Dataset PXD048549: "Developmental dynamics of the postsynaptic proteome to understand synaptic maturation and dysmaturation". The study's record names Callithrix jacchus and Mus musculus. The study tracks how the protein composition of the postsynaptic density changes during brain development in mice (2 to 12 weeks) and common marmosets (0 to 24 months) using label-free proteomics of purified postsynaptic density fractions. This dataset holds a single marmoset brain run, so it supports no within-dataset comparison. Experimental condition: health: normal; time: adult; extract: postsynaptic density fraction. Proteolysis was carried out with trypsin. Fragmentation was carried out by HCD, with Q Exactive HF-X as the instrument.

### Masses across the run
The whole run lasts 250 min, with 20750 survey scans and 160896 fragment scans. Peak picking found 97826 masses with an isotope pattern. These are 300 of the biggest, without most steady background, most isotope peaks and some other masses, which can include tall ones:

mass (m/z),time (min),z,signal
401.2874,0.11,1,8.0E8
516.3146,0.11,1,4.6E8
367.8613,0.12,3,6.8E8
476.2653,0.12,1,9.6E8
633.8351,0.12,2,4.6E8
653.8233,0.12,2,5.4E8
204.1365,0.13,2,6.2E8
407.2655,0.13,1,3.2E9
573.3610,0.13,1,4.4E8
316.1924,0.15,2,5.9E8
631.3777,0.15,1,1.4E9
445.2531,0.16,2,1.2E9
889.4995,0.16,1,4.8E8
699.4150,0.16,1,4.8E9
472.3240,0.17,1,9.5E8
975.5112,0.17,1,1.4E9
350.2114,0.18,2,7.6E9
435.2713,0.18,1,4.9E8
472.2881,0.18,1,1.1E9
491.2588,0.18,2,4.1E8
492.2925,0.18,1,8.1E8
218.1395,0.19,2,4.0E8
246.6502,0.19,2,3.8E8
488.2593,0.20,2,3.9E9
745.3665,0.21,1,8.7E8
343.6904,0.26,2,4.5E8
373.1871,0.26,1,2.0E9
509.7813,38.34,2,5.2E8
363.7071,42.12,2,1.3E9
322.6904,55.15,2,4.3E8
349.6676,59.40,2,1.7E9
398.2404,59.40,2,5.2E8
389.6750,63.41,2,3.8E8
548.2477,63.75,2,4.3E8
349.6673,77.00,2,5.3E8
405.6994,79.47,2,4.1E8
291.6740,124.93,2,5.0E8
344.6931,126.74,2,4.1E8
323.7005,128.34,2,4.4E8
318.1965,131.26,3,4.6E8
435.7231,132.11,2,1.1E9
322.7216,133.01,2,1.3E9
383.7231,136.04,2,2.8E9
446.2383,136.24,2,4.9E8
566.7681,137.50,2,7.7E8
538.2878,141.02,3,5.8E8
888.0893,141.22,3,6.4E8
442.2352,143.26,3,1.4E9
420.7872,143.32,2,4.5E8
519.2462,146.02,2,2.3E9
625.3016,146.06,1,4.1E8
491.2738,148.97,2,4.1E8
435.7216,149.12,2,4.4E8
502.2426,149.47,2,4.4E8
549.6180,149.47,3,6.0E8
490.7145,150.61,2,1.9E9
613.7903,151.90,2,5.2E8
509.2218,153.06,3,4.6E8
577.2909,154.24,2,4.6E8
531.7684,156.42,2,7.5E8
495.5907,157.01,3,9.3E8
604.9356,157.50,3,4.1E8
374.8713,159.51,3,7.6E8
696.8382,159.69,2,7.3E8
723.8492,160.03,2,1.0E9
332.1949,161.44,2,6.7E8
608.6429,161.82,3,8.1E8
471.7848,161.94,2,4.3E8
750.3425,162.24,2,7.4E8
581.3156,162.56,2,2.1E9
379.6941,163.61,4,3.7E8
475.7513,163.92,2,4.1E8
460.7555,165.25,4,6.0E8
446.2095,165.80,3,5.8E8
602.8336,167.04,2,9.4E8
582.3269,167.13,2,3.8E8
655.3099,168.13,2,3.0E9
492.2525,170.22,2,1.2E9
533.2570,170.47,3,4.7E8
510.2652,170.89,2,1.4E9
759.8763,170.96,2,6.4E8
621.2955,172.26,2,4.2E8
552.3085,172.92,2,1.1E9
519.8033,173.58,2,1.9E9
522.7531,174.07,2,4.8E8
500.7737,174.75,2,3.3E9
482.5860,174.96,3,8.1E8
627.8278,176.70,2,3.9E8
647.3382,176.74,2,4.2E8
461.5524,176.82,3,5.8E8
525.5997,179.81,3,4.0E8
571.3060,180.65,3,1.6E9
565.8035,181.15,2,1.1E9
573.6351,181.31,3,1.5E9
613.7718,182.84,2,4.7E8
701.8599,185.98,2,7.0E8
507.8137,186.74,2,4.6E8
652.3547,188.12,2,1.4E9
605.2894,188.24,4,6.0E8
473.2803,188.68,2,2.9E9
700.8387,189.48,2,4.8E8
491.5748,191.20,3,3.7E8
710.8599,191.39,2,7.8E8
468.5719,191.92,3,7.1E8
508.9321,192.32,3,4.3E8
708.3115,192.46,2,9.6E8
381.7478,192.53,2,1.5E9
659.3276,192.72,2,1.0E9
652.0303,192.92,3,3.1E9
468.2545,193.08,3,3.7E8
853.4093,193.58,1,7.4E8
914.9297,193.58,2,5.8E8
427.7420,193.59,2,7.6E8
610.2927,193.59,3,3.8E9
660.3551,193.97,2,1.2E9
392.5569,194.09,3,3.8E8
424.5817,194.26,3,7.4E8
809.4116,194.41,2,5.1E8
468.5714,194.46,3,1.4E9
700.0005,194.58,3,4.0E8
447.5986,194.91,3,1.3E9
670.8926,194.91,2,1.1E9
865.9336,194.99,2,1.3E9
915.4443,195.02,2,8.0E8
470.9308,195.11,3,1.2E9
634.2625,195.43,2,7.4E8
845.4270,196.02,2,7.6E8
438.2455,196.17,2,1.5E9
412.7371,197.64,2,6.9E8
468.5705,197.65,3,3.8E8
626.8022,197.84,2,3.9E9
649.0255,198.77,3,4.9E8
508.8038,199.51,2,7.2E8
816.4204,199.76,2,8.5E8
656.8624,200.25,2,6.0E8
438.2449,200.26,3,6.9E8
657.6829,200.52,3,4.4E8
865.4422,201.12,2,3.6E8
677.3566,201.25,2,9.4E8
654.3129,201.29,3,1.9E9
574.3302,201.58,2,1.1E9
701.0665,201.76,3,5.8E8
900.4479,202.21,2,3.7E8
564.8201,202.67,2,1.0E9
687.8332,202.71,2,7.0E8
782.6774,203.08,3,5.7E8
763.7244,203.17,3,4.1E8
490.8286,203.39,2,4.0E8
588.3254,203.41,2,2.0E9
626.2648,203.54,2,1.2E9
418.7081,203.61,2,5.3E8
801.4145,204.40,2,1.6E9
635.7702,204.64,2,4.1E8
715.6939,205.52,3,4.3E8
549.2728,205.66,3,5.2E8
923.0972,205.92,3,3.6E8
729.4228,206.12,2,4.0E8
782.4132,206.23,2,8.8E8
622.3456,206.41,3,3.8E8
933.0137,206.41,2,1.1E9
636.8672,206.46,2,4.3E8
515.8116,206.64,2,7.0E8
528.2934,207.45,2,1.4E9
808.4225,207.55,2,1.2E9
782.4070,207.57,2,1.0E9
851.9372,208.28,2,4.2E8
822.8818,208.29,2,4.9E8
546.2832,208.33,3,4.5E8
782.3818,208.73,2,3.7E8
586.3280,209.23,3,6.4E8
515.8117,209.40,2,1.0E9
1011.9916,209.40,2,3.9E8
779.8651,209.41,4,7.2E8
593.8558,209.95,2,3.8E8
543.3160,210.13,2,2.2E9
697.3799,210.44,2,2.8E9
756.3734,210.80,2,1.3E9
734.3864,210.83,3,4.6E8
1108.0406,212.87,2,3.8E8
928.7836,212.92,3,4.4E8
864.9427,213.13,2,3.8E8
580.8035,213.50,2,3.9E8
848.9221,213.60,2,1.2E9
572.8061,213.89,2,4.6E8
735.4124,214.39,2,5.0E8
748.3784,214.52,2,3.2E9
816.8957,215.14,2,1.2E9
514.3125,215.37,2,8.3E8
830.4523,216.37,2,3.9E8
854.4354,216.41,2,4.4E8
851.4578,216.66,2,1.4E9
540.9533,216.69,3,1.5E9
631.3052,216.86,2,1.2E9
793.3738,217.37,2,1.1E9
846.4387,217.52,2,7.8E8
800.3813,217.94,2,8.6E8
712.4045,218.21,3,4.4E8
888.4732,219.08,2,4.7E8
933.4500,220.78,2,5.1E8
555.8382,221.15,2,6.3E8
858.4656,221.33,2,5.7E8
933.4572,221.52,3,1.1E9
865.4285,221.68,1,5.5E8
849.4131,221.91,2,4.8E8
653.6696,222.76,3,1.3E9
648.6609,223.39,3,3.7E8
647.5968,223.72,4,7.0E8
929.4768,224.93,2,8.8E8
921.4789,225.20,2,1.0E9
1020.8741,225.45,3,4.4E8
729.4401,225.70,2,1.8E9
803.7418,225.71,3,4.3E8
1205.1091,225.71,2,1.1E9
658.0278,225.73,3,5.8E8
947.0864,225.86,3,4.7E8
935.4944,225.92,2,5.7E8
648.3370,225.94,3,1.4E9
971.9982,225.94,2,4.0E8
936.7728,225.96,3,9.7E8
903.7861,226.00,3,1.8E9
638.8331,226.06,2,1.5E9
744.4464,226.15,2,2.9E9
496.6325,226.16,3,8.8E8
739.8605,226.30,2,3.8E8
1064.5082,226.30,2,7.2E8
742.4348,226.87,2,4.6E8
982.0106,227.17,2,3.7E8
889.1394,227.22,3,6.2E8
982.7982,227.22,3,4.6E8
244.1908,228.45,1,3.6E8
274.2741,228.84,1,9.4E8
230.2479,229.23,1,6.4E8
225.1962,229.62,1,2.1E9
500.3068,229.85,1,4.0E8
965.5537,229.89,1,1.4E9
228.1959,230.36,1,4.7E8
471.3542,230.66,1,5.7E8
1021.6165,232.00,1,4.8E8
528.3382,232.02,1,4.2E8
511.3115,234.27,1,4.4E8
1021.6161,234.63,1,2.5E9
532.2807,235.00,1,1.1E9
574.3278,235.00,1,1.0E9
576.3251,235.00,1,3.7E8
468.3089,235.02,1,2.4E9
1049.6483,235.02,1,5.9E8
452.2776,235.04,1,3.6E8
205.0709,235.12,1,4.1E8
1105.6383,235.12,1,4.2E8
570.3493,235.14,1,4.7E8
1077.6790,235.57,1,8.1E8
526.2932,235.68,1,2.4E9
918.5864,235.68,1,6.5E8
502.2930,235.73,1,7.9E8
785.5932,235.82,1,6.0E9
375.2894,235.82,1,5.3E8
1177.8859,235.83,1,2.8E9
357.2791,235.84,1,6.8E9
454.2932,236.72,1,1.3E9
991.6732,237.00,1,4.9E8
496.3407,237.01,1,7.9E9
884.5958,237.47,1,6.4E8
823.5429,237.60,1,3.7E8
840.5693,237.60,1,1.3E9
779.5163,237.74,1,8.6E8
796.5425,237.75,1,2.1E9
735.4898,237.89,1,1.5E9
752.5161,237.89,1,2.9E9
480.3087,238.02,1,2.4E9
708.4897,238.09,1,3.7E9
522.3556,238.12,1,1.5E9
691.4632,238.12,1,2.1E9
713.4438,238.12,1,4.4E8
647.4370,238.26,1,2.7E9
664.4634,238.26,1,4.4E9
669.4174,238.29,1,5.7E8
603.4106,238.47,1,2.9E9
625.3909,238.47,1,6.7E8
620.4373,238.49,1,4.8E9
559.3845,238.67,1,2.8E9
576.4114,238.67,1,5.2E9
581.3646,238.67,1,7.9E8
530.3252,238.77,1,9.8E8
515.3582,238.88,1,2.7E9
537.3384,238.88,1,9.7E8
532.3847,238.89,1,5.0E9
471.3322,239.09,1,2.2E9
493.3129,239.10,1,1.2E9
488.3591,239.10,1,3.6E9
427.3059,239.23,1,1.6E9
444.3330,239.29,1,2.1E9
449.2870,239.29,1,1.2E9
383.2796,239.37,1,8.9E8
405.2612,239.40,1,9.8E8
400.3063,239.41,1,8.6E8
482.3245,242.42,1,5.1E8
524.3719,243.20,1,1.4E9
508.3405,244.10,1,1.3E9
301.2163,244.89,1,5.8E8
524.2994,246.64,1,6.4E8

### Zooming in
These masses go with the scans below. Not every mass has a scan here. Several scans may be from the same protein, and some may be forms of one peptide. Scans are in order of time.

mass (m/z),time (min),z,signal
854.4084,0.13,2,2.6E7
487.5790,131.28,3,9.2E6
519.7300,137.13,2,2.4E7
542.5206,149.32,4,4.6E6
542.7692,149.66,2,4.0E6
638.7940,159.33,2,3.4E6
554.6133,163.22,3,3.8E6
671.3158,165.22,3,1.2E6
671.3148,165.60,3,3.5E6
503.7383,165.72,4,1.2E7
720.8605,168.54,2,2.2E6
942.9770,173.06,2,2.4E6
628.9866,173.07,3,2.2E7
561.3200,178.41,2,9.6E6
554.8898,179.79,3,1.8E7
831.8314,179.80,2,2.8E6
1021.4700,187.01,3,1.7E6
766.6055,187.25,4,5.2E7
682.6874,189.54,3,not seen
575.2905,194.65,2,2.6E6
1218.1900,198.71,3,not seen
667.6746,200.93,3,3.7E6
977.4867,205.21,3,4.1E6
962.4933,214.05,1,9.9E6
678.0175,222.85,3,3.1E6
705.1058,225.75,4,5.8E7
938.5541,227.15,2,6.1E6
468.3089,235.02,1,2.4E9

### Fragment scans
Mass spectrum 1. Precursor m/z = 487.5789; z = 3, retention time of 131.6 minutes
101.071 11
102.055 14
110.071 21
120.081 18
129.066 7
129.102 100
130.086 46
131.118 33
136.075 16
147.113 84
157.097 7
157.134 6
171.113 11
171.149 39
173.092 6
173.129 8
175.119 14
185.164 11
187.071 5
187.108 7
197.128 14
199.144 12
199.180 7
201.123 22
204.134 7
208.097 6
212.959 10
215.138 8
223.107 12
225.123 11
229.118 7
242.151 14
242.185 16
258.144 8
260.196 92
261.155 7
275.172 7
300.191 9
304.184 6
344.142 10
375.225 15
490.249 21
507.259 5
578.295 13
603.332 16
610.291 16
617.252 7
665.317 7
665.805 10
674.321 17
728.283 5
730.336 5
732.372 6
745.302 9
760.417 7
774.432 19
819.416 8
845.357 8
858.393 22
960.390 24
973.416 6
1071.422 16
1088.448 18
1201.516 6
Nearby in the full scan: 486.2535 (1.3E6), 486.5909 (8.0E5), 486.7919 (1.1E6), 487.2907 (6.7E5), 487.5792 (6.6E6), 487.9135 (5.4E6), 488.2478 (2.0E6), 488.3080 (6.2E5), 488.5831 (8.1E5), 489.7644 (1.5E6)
Identified fragments: {"147.113": "y1", "260.196": "y2", "375.225": "y3", "490.249": "y4", "603.332": "y5", "732.372": "y6", "610.291": "y10(2+)", "674.321": "y11(2+)", "242.151": "b2", "858.393": "b7", "129.102": "y1-H2O", "130.086": "y1-NH3", "242.185": "y2-H2O", "665.317": "y11-H2O(2+)", "665.805": "y11-NH3(2+)", "225.123": "b2-NH3", "344.142": "int(IDD)", "101.071": "imm(Q)", "102.055": "imm(E)"}
Putative peptide: LQDRDTEIDDLK (prob. 99%)

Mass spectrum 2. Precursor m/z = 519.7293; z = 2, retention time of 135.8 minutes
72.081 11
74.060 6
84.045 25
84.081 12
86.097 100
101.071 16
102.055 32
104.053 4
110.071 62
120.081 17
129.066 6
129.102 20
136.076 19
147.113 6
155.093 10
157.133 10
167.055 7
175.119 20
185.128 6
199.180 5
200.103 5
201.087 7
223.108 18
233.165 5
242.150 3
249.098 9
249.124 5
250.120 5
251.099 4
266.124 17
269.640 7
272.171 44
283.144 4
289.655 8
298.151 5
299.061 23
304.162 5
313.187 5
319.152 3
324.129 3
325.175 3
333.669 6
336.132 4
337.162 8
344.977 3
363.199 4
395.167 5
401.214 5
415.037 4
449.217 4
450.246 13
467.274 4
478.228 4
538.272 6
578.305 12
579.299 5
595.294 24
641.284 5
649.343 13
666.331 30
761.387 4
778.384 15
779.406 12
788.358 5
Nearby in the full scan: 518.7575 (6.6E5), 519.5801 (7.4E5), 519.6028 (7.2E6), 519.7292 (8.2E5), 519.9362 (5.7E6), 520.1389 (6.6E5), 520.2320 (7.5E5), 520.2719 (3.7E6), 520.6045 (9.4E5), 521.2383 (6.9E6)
Identified fragments: {"175.119": "y1", "363.199": "y3", "478.228": "y4", "641.284": "y5", "788.358": "y6", "251.099": "b2", "223.108": "a2", "74.060": "imm(T)", "120.081": "imm(F)", "136.076": "imm(Y)"}
Putative peptide: SYFYDSTR (prob. 80%); or anything else (prob. 20%)

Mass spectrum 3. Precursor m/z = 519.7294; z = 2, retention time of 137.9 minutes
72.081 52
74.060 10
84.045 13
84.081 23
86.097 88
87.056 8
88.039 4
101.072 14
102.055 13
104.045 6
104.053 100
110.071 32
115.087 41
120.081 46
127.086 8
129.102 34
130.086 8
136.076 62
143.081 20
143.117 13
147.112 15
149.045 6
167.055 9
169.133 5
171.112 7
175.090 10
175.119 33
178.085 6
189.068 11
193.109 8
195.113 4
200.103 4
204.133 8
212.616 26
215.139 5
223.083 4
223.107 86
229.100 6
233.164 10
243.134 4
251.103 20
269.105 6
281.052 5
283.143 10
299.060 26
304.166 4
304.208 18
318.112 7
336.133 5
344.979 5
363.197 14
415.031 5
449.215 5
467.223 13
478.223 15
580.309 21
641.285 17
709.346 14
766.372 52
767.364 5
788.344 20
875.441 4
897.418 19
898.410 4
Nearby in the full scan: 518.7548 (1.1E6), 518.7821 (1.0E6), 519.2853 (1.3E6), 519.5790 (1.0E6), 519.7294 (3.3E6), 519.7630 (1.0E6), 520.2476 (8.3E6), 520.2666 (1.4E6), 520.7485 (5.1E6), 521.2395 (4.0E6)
Identified fragments: {"175.119": "y1", "363.197": "y3", "478.223": "y4", "641.285": "y5", "788.344": "y6", "251.103": "b2", "223.107": "a2", "74.060": "imm(T)", "88.039": "imm(D)", "120.081": "imm(F)", "136.076": "imm(Y)"}
Putative peptide: SYFYDSTR (prob. 85%); or anything else (prob. 15%)

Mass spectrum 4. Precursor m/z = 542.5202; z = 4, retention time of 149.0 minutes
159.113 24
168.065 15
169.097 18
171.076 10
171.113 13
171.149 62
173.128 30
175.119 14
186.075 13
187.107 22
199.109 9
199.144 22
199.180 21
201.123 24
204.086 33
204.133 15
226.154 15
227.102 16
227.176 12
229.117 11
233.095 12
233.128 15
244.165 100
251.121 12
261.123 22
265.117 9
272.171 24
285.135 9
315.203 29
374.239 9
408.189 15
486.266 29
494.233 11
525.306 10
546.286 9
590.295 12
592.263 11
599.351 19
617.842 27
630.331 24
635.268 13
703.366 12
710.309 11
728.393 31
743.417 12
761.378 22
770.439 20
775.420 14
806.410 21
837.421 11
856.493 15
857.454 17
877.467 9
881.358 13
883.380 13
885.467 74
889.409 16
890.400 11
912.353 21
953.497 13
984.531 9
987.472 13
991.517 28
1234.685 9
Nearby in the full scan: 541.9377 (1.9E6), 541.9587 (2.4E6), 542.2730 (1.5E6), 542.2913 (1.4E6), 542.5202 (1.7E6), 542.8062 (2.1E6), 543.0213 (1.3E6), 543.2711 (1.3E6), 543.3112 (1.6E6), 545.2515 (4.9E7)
Identified fragments: {"877.467": "y8", "590.295": "y11(2+)", "486.266": "b4", "599.351": "b5", "728.393": "b6", "889.409": "b7"}
Putative peptide: RVTELEC[+58.0055]VSSQANAVHTHK (prob. 90%)

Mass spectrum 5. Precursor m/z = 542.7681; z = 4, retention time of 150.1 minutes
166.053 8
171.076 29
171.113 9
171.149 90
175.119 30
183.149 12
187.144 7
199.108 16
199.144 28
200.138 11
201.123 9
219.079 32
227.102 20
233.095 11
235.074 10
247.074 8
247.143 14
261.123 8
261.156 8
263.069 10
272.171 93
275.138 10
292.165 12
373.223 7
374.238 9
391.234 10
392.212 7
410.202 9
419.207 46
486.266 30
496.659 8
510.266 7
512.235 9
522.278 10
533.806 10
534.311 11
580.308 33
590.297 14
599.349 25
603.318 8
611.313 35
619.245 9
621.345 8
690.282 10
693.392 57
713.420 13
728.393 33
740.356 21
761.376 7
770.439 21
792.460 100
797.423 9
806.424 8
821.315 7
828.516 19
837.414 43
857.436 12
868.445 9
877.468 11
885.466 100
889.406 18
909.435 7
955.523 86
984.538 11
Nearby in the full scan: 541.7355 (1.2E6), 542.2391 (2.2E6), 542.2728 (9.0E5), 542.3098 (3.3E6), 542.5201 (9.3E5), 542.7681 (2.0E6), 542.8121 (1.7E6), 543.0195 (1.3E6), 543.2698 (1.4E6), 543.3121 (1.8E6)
Identified fragments: {"522.278": "y4", "621.345": "y5", "806.424": "y7", "877.468": "y8", "590.297": "y11(2+)", "486.266": "b4", "599.349": "b5", "728.393": "b6", "889.406": "b7"}
Putative peptide: RVTELEC[+58.0055]VSSQANAVHTHK at M+1 (prob. 90%)

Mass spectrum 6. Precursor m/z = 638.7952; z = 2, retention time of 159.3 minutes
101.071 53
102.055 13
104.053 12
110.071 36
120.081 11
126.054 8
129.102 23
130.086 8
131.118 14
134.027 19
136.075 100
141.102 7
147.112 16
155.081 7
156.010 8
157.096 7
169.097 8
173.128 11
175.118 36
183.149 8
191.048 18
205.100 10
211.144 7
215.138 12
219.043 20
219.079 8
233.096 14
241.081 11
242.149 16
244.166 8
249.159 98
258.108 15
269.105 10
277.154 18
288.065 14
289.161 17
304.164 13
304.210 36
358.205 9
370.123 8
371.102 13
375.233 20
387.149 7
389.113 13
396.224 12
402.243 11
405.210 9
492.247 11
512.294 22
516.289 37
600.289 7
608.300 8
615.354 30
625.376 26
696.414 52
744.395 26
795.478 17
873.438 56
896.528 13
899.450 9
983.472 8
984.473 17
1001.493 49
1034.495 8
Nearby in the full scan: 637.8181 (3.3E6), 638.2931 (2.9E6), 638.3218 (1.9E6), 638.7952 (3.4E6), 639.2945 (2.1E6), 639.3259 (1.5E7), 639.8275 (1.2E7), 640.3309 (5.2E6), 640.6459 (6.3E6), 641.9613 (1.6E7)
Identified fragments: {"175.118": "y1", "375.233": "y3", "512.294": "y4", "625.376": "y5", "696.414": "y6", "795.478": "y7", "896.528": "y8", "219.043": "b2", "358.205": "y3-NH3", "191.048": "a2", "110.071": "imm(H)"}
Putative peptide: GC[+58.0055]C[+58.0055]TVALHSIR at M+1 (prob. 99%)

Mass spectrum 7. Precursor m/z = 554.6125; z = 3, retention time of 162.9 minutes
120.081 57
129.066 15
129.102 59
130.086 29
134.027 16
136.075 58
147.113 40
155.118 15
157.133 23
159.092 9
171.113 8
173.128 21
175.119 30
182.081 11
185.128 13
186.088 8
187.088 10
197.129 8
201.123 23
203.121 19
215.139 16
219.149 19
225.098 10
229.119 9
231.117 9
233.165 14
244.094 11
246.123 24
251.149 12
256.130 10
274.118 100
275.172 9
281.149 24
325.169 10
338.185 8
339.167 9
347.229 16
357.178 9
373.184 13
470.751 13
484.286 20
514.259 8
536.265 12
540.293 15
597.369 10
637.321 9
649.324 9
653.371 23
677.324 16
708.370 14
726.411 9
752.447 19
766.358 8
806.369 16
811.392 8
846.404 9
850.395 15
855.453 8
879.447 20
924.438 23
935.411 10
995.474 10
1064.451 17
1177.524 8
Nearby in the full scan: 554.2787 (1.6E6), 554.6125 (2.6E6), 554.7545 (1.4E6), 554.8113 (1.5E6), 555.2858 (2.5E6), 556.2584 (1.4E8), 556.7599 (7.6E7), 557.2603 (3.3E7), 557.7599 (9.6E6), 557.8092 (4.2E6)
Identified fragments: {"147.113": "y1", "347.229": "y3", "484.286": "y4", "597.369": "y5", "726.411": "y6", "855.453": "y7", "229.119": "b2", "514.259": "b4", "677.324": "b5", "339.167": "b5(2+)", "806.369": "b6", "935.411": "b7", "1064.451": "b8", "1177.524": "b9", "129.102": "y1-H2O", "130.086": "y1-NH3", "201.123": "a2", "136.075": "imm(Y)"}
Putative peptide: LDREYEEEIHSLK at M+1 (prob. 90%)

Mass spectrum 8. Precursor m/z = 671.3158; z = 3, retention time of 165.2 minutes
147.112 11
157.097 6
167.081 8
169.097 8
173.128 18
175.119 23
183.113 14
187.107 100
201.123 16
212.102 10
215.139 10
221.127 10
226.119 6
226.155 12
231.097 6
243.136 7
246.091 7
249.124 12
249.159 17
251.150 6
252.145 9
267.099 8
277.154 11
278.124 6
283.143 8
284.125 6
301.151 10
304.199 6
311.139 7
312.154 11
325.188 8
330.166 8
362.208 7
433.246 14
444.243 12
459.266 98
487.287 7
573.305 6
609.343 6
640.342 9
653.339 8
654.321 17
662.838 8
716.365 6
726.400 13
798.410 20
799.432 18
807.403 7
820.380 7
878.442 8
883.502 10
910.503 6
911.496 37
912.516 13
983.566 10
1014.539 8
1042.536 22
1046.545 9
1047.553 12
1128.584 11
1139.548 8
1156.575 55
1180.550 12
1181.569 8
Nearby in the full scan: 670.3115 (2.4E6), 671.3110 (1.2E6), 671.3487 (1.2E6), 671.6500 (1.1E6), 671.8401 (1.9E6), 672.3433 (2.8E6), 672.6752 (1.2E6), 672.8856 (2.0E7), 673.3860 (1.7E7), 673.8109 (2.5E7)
Identified fragments: {"147.112": "y1", "807.403": "y7", "878.442": "y8", "1180.550": "y11", "201.123": "b2", "330.166": "b3", "183.113": "b2-H2O", "312.154": "b3-H2O", "173.128": "a2"}
Putative peptide: VTELEC[+58.0055]VSSQAN[+0.9840]AVHTHK (prob. 65%); or anything else (prob. 35%)

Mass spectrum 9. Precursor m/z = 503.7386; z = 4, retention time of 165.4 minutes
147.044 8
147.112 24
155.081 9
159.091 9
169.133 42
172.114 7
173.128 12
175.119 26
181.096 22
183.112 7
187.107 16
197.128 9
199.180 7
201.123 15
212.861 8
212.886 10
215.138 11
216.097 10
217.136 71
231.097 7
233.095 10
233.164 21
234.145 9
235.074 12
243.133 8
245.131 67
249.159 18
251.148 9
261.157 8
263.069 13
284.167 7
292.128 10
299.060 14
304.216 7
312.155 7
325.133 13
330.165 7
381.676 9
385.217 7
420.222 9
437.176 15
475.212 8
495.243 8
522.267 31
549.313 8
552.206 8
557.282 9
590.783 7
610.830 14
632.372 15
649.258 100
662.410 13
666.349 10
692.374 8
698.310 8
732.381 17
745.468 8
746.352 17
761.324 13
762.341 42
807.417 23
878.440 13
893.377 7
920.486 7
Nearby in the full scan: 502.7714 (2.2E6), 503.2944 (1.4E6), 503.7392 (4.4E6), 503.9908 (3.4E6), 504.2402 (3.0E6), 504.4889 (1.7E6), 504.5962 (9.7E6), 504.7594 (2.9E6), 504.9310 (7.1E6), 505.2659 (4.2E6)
Identified fragments: {"147.112": "y1", "284.167": "y2", "385.217": "y3", "522.267": "y4", "692.374": "y6", "807.417": "y7", "878.440": "y8", "590.783": "y11(2+)", "201.123": "b2", "330.165": "b3", "495.243": "y9-NH3(2+)", "183.112": "b2-H2O", "312.155": "b3-H2O", "173.128": "a2"}
Putative peptide: VTELEC[+58.0055]VSSQAN[+0.9840]AVHTHK (prob. 90%)

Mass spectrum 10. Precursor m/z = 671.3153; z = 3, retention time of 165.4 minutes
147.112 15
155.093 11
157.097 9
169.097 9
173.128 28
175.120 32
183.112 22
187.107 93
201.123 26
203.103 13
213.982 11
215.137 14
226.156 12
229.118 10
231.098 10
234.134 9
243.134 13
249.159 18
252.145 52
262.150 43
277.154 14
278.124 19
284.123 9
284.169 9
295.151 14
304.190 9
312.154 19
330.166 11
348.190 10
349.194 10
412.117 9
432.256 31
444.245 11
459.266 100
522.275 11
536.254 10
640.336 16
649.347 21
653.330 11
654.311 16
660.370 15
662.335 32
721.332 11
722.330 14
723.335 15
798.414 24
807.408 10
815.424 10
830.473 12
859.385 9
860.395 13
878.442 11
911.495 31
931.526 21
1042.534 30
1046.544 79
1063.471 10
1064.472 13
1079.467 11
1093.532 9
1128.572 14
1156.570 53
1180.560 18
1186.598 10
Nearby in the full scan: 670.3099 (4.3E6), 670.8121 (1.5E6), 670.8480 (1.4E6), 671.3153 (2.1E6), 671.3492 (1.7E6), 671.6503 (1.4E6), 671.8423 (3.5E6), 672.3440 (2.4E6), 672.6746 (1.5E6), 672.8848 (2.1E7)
Same neutral mass as scan 9, at another charge and at about the same time. The peaks in common include scan 9's b2, b3, y1, y2, y4, y7 and y8.
Identified fragments: {"147.112": "y1", "284.169": "y2", "522.275": "y4", "807.408": "y7", "878.442": "y8", "1093.532": "y10", "1180.560": "y11", "201.123": "b2", "330.166": "b3", "183.112": "b2-H2O", "312.154": "b3-H2O", "173.128": "a2"}
Putative peptide: VTELEC[+58.0055]VSSQAN[+0.9840]AVHTHK (prob. 85%); or anything else (prob. 15%)

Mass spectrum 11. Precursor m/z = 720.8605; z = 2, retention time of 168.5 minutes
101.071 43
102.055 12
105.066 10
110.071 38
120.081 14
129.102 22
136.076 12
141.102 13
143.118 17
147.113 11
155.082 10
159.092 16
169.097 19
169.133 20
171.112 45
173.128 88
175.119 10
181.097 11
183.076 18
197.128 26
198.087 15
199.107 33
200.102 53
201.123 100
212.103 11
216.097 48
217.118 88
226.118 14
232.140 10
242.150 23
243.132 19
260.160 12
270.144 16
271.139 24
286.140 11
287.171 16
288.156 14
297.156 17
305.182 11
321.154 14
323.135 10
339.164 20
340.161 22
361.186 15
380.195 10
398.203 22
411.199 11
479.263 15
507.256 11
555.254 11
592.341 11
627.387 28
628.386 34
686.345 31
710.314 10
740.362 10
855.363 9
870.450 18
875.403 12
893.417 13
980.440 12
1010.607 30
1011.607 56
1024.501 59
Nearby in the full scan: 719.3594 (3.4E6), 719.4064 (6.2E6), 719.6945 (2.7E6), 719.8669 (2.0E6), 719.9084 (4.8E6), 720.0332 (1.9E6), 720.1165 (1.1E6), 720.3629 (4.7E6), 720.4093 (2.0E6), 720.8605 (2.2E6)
Identified fragments: {"260.160": "y2", "686.345": "y8", "1024.501": "y12", "201.123": "b2", "288.156": "b3", "242.150": "y2-H2O", "243.132": "y2-NH3", "270.144": "b3-H2O", "398.203": "b4-H2O", "173.128": "a2", "226.118": "int(PAG)", "339.164": "int(PGPS)", "340.161": "int(PAGGG)", "380.195": "int(QPGP)", "507.256": "int(PGPSPA)", "101.071": "imm(Q)"}
Putative peptide: SLSQPGPSPAGGGSQL at M+1 (prob. 85%); or anything else (prob. 15%)

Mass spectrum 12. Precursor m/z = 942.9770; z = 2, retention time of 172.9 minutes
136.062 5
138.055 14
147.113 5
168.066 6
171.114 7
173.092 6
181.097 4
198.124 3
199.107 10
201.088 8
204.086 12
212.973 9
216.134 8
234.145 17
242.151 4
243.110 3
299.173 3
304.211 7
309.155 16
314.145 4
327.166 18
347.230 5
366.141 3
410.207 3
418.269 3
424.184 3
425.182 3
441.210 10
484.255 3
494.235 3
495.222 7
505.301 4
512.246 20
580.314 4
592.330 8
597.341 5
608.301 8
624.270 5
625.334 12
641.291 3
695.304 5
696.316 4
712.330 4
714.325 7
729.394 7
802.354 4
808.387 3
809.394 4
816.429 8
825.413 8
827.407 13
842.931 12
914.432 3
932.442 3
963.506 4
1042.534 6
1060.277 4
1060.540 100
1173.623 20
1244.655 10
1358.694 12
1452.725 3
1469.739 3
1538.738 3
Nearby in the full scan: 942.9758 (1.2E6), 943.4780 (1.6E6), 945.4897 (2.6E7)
Identified fragments: {"147.113": "y1", "234.145": "y2", "347.230": "y3", "418.269": "y4", "505.301": "y5", "592.330": "y6", "729.394": "y7", "816.429": "y8", "963.506": "y9", "1060.540": "y10", "1173.623": "y11", "1244.655": "y12", "1358.694": "y13", "842.931": "y16(2+)", "201.088": "b2", "641.291": "b6", "712.330": "b7", "825.413": "b8", "1538.738": "b15", "216.134": "y2-H2O", "1042.534": "y10-H2O", "1469.739": "y14-NH3", "624.270": "b6-NH3", "695.304": "b7-NH3", "808.387": "b8-NH3", "173.092": "a2", "171.114": "int(PT-CO)", "181.097": "int(PT-H2O)", "199.107": "int(PT)", "243.110": "int(QN)", "299.173": "int(NAL)", "309.155": "int(PTQ-H2O)", "314.145": "int(QNA)", "327.166": "int(PTQ)", "441.210": "int(PTQN)", "512.246": "int(PTQNA)", "625.334": "int(PTQNAL)"}
Putative peptide: AEPTQNALPFSHSSAISK (prob. 99%)

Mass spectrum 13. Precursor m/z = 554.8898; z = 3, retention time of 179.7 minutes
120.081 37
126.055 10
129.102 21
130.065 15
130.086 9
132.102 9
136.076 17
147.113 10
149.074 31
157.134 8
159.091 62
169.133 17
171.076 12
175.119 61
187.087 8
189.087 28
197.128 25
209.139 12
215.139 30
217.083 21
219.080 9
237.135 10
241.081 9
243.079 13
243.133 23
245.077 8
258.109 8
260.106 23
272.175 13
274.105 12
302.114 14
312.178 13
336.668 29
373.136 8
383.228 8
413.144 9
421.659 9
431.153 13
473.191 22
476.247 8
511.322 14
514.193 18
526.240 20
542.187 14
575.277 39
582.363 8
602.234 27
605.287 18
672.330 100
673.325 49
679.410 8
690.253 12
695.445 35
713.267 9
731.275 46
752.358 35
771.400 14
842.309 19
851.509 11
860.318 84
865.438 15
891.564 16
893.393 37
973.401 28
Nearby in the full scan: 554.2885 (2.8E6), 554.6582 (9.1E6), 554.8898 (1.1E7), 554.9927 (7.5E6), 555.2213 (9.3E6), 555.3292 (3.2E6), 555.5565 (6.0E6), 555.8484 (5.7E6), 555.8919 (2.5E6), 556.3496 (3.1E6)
Identified fragments: {"175.119": "y1", "312.178": "y2", "473.191": "y3", "602.234": "y4", "731.275": "y5", "860.318": "y6", "973.401": "y7", "260.106": "b2", "690.253": "b5", "713.267": "y5-H2O", "842.309": "y6-H2O", "421.659": "y6-H2O(2+)", "243.079": "b2-NH3", "373.136": "int(QED)", "413.144": "int(EDW-H2O)", "431.153": "int(EDW)", "159.091": "imm(W)"}
Putative peptide: MQEDWIEEEC[+58.0055]HR (prob. 99%)

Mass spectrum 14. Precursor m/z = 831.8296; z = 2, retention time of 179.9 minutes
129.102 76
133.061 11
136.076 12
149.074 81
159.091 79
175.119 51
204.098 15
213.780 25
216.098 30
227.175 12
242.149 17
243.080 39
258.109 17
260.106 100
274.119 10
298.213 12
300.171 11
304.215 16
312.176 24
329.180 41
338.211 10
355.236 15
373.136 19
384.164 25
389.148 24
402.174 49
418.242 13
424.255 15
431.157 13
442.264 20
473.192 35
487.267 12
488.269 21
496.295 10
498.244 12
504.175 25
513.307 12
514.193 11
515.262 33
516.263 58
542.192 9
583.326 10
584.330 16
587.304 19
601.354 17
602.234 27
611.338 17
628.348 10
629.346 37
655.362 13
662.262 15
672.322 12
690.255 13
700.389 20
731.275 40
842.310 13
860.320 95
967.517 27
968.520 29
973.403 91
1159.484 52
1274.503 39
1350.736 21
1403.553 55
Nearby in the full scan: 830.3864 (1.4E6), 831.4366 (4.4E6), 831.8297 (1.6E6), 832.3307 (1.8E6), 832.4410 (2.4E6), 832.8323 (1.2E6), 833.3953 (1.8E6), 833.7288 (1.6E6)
Same neutral mass as scan 13, at another charge and at about the same time. Shared peaks include scan 13's b5, y1, y2, y3, y4, y5, y6 and y7.
Identified fragments: {"175.119": "y1", "312.176": "y2", "473.192": "y3", "602.234": "y4", "731.275": "y5", "860.320": "y6", "973.403": "y7", "1159.484": "y8", "1274.503": "y9", "1403.553": "y10", "260.106": "b2", "389.148": "b3", "504.175": "b4", "690.255": "b5", "842.310": "y6-H2O", "243.080": "b2-NH3", "662.262": "a5", "258.109": "int(QE)", "300.171": "int(WI)", "373.136": "int(QED)", "431.157": "int(EDW)", "159.091": "imm(W)"}
Putative peptide: MQEDWIEEEC[+58.0055]HR (prob. 99%)

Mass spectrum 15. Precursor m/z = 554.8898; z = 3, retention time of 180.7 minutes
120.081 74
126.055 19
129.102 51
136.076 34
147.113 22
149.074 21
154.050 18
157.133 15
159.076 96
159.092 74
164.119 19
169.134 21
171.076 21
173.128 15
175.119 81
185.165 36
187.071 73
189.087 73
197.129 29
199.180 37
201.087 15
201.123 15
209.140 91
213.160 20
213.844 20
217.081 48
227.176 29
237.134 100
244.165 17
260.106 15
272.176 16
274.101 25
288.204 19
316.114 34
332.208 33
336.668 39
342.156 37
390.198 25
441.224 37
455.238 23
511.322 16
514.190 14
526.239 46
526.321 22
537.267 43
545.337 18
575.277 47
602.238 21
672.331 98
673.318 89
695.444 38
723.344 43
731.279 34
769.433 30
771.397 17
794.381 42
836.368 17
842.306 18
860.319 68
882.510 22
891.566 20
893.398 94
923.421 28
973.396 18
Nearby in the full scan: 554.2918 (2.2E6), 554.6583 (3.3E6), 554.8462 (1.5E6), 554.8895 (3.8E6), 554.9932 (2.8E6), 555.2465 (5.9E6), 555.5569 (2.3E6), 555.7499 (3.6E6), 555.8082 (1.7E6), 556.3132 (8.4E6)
The same precursor as scan 13. Recurring here: that scan's b2, y1, y4, y5, y6 and y7.
Identified fragments: {"175.119": "y1", "602.238": "y4", "731.279": "y5", "860.319": "y6", "973.396": "y7", "260.106": "b2", "842.306": "y6-H2O", "159.092": "imm(W)"}
Putative peptide: MQEDWIEEEC[+58.0055]HR (prob. 90%)

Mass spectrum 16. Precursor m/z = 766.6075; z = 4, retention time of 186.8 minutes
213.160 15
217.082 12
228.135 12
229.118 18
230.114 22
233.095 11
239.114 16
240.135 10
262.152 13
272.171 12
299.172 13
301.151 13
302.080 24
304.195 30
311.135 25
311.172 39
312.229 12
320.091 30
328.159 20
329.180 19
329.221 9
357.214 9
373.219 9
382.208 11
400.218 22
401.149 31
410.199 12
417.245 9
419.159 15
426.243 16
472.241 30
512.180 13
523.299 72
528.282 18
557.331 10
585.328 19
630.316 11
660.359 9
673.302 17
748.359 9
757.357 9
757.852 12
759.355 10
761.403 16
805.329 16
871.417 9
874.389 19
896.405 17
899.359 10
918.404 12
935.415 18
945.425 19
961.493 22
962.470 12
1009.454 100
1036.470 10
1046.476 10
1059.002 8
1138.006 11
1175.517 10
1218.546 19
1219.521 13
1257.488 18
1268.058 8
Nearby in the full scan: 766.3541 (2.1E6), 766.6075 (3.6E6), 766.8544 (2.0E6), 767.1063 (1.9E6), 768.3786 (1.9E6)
Identified fragments: {"272.171": "y2", "426.243": "y4", "523.299": "y5", "262.152": "y5(2+)", "660.359": "y6", "761.403": "y7", "896.405": "y16(2+)", "1009.454": "y18(2+)", "673.302": "y18(3+)", "1059.002": "y19(2+)", "1138.006": "y21(2+)", "1218.546": "y22(2+)", "1268.058": "y23(2+)", "329.180": "b3", "400.218": "b4", "528.282": "b5", "757.852": "y13-H2O(2+)", "311.172": "b3-H2O", "382.208": "b4-H2O", "299.172": "int(AQV)", "301.151": "int(TQA)", "302.080": "int(C[+58.0055]GT-H2O)", "320.091": "int(C[+58.0055]GT)", "328.159": "int(QAQ)", "419.159": "int(VC[+58.0055]GT)"}
Putative peptide: VTQAQVC[+58.0055]GTVPESGDRC[+58.0055]PELDTHPPGPR at M+1 (prob. 90%)

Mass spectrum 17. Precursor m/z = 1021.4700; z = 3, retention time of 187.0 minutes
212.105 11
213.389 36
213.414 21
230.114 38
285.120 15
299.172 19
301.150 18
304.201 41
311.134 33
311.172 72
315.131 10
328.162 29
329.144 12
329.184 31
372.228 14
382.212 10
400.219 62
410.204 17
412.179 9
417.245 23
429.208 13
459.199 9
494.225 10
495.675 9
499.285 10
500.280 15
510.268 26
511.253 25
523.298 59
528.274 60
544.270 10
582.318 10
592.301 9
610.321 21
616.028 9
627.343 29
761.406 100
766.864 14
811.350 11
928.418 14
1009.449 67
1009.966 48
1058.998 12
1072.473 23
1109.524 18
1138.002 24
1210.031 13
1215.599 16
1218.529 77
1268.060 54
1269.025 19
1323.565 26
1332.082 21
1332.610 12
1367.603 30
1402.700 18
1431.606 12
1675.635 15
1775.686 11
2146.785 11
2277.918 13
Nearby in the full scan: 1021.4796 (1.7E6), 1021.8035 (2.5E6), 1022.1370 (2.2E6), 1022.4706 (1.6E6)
Identified fragments: {"523.298": "y5", "761.406": "y7", "1215.599": "y11", "766.864": "y13(2+)", "1009.449": "y18(2+)", "1058.998": "y19(2+)", "1109.524": "y20(2+)", "1138.002": "y21(2+)", "1218.529": "y22(2+)", "1268.060": "y23(2+)", "1332.082": "y24(2+)", "329.184": "b3", "400.219": "b4", "528.274": "b5", "627.343": "b6", "1367.603": "b25(2+)", "1210.031": "y22-NH3(2+)", "1323.565": "y24-NH3(2+)", "311.172": "b3-H2O", "382.212": "b4-H2O", "510.268": "b5-H2O", "511.253": "b5-NH3", "610.321": "b6-NH3", "928.418": "b9-H2O", "500.280": "a5", "230.114": "int(TQ)", "299.172": "int(AQV)", "301.150": "int(TQA)", "328.162": "int(QAQ)", "429.208": "int(TQAQ)"}
Putative peptide: VTQAQVC[+58.0055]GTVPESGDRC[+58.0055]PELDTHPPGPR (prob. 90%)

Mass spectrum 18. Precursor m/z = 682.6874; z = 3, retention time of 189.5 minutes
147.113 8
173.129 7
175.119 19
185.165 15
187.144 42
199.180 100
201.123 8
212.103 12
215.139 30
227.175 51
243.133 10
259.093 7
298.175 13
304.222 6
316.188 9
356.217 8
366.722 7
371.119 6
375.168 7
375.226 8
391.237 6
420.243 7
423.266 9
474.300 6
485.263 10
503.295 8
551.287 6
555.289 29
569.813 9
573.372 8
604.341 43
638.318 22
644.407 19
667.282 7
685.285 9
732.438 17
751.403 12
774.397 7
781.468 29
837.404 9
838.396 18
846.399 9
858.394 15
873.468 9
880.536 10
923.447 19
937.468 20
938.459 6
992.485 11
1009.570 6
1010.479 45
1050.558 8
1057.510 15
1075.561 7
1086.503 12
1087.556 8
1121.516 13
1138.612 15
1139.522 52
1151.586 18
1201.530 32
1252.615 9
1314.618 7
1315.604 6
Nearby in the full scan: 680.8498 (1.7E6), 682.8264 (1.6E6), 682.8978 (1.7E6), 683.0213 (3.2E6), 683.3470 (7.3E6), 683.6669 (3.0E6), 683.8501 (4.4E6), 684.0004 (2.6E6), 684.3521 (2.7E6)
Compared with scan 1, this peptide measures about 585.33 Da heavier. Recurring here: that scan's b7. Shifted by that mass: that scan's y1 to 732.438 (y6 here), y4 to 1075.561 (y9 here).
Identified fragments: {"175.119": "y1", "503.295": "y4", "604.341": "y5", "732.438": "y6", "366.722": "y6(2+)", "423.266": "y7(2+)", "1075.561": "y9", "858.394": "b7", "1086.503": "b9", "1201.530": "b10", "1314.618": "b11"}
Putative peptide: LQDRDTEIDDLKTQLSR (prob. 99%)

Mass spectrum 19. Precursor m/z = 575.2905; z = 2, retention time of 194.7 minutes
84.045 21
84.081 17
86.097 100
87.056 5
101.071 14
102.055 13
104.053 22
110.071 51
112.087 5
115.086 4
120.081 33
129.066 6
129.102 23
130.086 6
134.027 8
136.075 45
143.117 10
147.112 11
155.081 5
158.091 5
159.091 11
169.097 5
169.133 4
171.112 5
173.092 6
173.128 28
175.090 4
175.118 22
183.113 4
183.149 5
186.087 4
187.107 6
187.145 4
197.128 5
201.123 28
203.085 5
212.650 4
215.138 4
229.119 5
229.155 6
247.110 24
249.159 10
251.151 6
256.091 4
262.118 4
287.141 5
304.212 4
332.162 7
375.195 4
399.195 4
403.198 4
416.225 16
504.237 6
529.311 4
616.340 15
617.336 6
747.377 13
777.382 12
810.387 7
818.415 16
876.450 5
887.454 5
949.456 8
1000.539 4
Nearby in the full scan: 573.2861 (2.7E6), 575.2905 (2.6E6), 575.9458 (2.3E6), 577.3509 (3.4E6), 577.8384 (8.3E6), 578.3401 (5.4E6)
Identified fragments: {"175.118": "y1", "416.225": "y4", "529.311": "y5", "616.340": "y6", "747.377": "y7", "818.415": "y8", "949.456": "y9", "201.123": "b2", "332.162": "b3", "403.198": "b4", "158.091": "y1-NH3", "399.195": "y4-NH3", "183.113": "b2-H2O", "173.128": "a2", "86.097": "imm(L/I)", "104.053": "imm(M)", "112.087": "imm(R-NH3)"}
Putative peptide: SLMAMSLPGSR (prob. 99%)

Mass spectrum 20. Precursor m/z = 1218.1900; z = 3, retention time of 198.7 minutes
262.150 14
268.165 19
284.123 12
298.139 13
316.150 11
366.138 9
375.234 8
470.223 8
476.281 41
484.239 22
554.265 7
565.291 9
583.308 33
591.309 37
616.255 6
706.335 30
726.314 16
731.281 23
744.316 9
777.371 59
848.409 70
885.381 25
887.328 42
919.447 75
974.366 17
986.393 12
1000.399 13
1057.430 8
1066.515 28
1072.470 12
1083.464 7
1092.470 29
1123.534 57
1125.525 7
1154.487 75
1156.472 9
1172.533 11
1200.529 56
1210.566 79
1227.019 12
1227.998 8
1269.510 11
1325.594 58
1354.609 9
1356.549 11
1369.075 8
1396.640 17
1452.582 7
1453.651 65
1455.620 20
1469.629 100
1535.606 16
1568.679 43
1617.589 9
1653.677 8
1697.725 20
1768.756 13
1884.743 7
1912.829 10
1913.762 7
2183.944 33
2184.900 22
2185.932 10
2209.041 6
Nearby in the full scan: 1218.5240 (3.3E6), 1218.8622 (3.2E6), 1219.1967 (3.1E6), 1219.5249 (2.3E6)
Identified fragments: {"262.150": "y2", "375.234": "y3", "476.281": "y4", "591.309": "y5", "706.335": "y6", "777.371": "y7", "848.409": "y8", "919.447": "y9", "1066.515": "y10", "1123.534": "y11", "1210.566": "y12", "1325.594": "y13", "1396.640": "y14", "1453.651": "y15", "1568.679": "y16", "1697.725": "y17", "1768.756": "y18", "2183.944": "y23", "1092.470": "y23(2+)", "1227.019": "y26(2+)", "316.150": "b3", "484.239": "b5", "583.308": "b6", "744.316": "b7", "1072.470": "b10", "1200.529": "b11", "1354.609": "b13", "1469.629": "b14", "1083.464": "y23-H2O(2+)", "298.139": "b3-H2O", "565.291": "b6-H2O", "726.314": "b7-H2O", "1172.533": "a11", "268.165": "int(PAV)", "284.123": "int(DPA)"}
Putative peptide: LSDPAVC[+58.0055]GDRQPGDPSSGSAEDGADSGFAAADDTLSR (prob. 99%)

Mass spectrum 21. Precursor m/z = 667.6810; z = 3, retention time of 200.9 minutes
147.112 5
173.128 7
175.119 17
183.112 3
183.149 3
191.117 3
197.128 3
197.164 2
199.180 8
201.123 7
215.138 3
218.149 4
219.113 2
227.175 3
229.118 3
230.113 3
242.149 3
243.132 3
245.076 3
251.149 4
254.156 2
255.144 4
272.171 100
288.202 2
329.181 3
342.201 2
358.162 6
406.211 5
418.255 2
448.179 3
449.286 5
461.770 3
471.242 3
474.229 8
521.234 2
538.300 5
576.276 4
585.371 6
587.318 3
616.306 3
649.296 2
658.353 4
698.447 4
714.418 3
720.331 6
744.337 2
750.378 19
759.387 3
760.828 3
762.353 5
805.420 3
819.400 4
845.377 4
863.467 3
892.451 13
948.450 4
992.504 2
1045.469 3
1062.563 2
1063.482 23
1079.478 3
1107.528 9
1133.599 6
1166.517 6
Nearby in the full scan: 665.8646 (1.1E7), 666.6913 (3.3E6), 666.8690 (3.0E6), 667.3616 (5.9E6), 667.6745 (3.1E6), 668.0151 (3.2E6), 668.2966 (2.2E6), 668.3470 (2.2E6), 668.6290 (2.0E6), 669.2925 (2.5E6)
Identified fragments: {"147.112": "y1", "218.149": "y2", "406.211": "y4", "521.234": "y5", "649.296": "y6", "720.331": "y7", "819.400": "y8", "948.450": "y9", "1079.478": "y10", "1166.517": "y11", "698.447": "b6", "418.255": "b7(2+)", "461.770": "b8(2+)", "892.451": "b16(2+)", "201.123": "y2-NH3"}
Putative peptide: KLETLLHSMEVAQN[+0.9840]GMAK (prob. 90%)

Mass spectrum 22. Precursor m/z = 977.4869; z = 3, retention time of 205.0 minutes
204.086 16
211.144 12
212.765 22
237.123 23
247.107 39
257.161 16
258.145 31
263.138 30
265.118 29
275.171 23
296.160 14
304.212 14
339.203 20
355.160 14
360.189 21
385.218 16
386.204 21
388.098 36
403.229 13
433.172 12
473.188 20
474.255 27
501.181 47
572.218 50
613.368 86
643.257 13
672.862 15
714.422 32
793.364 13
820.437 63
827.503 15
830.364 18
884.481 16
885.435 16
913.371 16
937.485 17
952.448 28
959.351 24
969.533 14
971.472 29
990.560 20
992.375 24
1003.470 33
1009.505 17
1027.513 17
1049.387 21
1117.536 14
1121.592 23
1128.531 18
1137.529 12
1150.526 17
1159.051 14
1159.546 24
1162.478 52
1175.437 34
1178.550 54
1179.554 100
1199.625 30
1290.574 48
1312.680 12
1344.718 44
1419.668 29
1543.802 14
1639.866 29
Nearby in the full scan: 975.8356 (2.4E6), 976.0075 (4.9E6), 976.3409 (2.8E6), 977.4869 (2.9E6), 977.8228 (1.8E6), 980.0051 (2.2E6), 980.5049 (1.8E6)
Identified fragments: {"275.171": "y2", "403.229": "y3", "613.368": "y5", "714.422": "y6", "827.503": "y7", "990.560": "y8", "1344.718": "y11", "672.862": "y11(2+)", "1639.866": "y14", "820.437": "y14(2+)", "884.481": "y15(2+)", "969.533": "y17(2+)", "265.118": "b2", "992.375": "b8", "1049.387": "b9", "1162.478": "b10", "1290.574": "b11", "793.364": "b14(2+)", "1159.051": "b20(2+)", "257.161": "y2-H2O", "258.145": "y2-NH3", "385.218": "y3-H2O", "386.204": "y3-NH3", "247.107": "b2-H2O", "360.189": "b3-H2O", "1150.526": "b20-NH3(2+)", "237.123": "a2", "971.472": "prec-NH3(3+)", "211.144": "int(PL)", "296.160": "int(PPT)", "339.203": "int(PLQ)", "355.160": "int(PEQ)", "1159.546": "b20(2+) 13C"}
Putative peptide: YTLC[+58.0055]SDNHGIKPPTPEQYLTPLQQK at M+1 (prob. 99%)

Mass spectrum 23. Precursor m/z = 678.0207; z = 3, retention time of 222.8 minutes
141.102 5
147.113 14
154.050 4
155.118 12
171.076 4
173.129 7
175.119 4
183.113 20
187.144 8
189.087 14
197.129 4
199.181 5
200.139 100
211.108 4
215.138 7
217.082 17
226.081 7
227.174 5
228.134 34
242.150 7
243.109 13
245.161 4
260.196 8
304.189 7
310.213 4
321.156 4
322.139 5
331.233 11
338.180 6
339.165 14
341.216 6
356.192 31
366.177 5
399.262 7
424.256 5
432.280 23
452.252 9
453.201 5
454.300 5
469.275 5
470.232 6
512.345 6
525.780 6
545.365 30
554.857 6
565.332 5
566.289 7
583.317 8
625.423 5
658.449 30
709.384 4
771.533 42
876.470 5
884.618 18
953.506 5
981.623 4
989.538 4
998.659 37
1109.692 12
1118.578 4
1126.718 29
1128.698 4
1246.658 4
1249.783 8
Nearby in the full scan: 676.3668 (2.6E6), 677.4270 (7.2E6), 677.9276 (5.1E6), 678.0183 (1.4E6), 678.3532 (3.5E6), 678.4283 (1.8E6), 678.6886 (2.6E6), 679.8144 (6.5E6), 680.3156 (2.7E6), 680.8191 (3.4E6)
Identified fragments: {"147.113": "y1", "876.470": "y7", "989.538": "y8", "1118.578": "y9", "1246.658": "y10", "217.082": "b2", "189.087": "a2"}
Putative peptide: SELNQTIQELEETLKEK (prob. 90%)
Further peaks fit a co-eluting peptide: NLQNLLILTAIK, 2+, precursor 677.43. Ions: b2 228.134, y2 260.196, y3 331.233, b3 356.192, y4 432.280, b4 470.232, y5 545.365, b5 583.317, y6 658.449, y7 771.533, y8 884.618, y9 998.659, y10 1126.718

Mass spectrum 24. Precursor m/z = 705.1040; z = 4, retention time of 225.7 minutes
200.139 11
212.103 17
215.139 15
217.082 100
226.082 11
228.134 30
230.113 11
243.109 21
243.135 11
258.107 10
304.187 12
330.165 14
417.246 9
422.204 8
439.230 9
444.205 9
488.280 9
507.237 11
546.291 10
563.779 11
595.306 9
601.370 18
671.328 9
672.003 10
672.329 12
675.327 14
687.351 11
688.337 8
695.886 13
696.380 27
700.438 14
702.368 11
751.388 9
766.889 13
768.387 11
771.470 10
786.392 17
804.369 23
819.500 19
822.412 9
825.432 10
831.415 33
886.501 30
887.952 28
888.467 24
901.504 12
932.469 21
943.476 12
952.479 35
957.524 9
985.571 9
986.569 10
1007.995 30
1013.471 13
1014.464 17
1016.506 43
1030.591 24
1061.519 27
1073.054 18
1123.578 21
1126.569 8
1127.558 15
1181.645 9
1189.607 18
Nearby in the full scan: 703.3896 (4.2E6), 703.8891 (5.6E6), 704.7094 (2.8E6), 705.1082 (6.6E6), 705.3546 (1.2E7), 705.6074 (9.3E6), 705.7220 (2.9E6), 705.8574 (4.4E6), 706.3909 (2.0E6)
Identified fragments: {"417.246": "y3", "546.291": "y4", "675.327": "y5", "804.369": "y6", "932.469": "y7", "1061.519": "y8", "1189.607": "y9", "595.306": "y9(2+)", "702.368": "y11(2+)", "766.889": "y12(2+)", "831.415": "y13(2+)", "887.952": "y14(2+)", "952.479": "y15(2+)", "1016.506": "y16(2+)", "1073.054": "y17(2+)", "1123.578": "y18(2+)", "217.082": "b2", "330.165": "b3", "444.205": "b4", "786.392": "b7", "943.476": "b16(2+)", "672.003": "b17(3+)", "822.412": "y13-H2O(2+)", "1007.995": "y16-NH3(2+)", "768.387": "b7-H2O", "1127.558": "b19-H2O(2+)", "200.139": "int(LN-CO)", "212.103": "int(QT-H2O)", "215.139": "int(TI)", "228.134": "int(LN)", "230.113": "int(QT)", "243.109": "int(NQ)", "243.135": "int(EL)", "258.107": "int(QE)"}
Putative peptide: SELNQTIQELEETLKEKEEEIER (prob. 99%)

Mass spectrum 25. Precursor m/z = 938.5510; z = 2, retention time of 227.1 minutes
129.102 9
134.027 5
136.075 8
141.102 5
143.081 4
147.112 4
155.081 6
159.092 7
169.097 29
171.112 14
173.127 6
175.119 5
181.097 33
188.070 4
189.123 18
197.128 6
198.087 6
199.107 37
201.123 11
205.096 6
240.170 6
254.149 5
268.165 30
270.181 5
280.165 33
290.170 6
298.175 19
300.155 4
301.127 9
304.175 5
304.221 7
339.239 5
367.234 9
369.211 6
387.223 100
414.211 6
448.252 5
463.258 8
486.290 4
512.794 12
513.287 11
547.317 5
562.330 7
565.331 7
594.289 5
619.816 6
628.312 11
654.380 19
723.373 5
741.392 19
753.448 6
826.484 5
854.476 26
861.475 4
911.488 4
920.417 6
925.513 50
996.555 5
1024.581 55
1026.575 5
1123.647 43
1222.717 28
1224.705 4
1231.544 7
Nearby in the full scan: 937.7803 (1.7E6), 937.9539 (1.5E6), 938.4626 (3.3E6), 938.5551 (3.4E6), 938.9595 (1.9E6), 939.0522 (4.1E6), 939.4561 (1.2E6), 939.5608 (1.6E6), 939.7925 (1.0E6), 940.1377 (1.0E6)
Identified fragments: {"189.123": "y2", "290.170": "y3", "387.223": "y4", "486.290": "y5", "654.380": "y7", "753.448": "y8", "301.127": "b2", "414.211": "b3", "628.312": "b5", "741.392": "b6", "854.476": "b7", "925.513": "b8", "1024.581": "b9", "512.794": "b9(2+)", "1123.647": "b10", "562.330": "b10(2+)", "1222.717": "b11", "171.112": "y2-H2O", "369.211": "y4-H2O", "826.484": "a7", "141.102": "int(PA-CO)", "169.097": "int(PA)", "173.127": "int(TV-CO)", "181.097": "int(PT-H2O)", "197.128": "int(VP)", "199.107": "int(PT)", "201.123": "int(TV)", "268.165": "int(VPA)", "270.181": "int(AVV)", "280.165": "int(VPT-H2O)", "298.175": "int(VPT)", "367.234": "int(VVPA)", "565.331": "int(PAVPTV)", "136.075": "imm(Y)"}
Putative peptide: HYIVDLLAVVVPAVPTVA (prob. 99%)

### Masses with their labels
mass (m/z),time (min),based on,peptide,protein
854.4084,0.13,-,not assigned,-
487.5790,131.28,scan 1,LQDRDTEIDDLK,RAD21L1
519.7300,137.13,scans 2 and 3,SYFYDSTR,HOMER1
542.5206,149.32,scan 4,RVTELEC[+58.0055]VSSQANAVHTHK,HOMER1
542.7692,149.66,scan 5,RVTELEC[+58.0055]VSSQANAVHTHK at M+1,HOMER1
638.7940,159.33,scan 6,GC[+58.0055]C[+58.0055]TVALHSIR at M+1,RAD21L1
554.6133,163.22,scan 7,LDREYEEEIHSLK at M+1,-
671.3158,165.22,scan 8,VTELEC[+58.0055]VSSQAN[+0.9840]AVHTHK (uncertain),"HOMER1, if the peptide is right"
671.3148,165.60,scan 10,VTELEC[+58.0055]VSSQAN[+0.9840]AVHTHK,HOMER1
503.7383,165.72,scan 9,VTELEC[+58.0055]VSSQAN[+0.9840]AVHTHK,HOMER1
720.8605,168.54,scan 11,SLSQPGPSPAGGGSQL at M+1,RAD21L1
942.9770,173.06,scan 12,AEPTQNALPFSHSSAISK,HOMER1
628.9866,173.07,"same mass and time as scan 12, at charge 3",AEPTQNALPFSHSSAISK,HOMER1
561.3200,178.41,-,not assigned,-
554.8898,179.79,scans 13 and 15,MQEDWIEEEC[+58.0055]HR,RAD21L1
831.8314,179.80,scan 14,MQEDWIEEEC[+58.0055]HR,RAD21L1
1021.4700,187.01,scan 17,VTQAQVC[+58.0055]GTVPESGDRC[+58.0055]PELDTHPPGPR,RAD21L1
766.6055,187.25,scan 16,VTQAQVC[+58.0055]GTVPESGDRC[+58.0055]PELDTHPPGPR at M+1,RAD21L1
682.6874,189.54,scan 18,LQDRDTEIDDLKTQLSR,RAD21L1
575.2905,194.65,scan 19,SLMAMSLPGSR,RAD21L1
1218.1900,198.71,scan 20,LSDPAVC[+58.0055]GDRQPGDPSSGSAEDGADSGFAAADDTLSR,RAD21L1
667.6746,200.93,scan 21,KLETLLHSMEVAQN[+0.9840]GMAK,RAD21L1
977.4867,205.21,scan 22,YTLC[+58.0055]SDNHGIKPPTPEQYLTPLQQK at M+1,RAD21L1
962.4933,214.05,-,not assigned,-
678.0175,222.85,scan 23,SELNQTIQELEETLKEK,HOMER1
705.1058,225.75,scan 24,SELNQTIQELEETLKEKEEEIER,HOMER1
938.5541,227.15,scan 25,HYIVDLLAVVVPAVPTVA,RAD21L1
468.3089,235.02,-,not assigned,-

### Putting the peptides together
- Scans 1, 6, 11, 13, 14, 15, 16, 17, 18, 19, 20, 21, 22 and 25: 11 peptides of RAD21 cohesin complex component like 1 (RAD21L1, F7HZM5). These scans cover residues 43-53, 102-126, 144-172, 220-237, 262-298, 376-403, 468-485, 507-517 and 523-538 of its 538 residues.
- Scans 3, 4, 5, 9, 10, 12, 23 and 24: 6 peptides of Homer protein homolog 1 (HOMER1, F6T045). These scans cover residues 35-42, 164-181 and 228-269 of its 354 residues. Scans 2 and 8 may belong here too.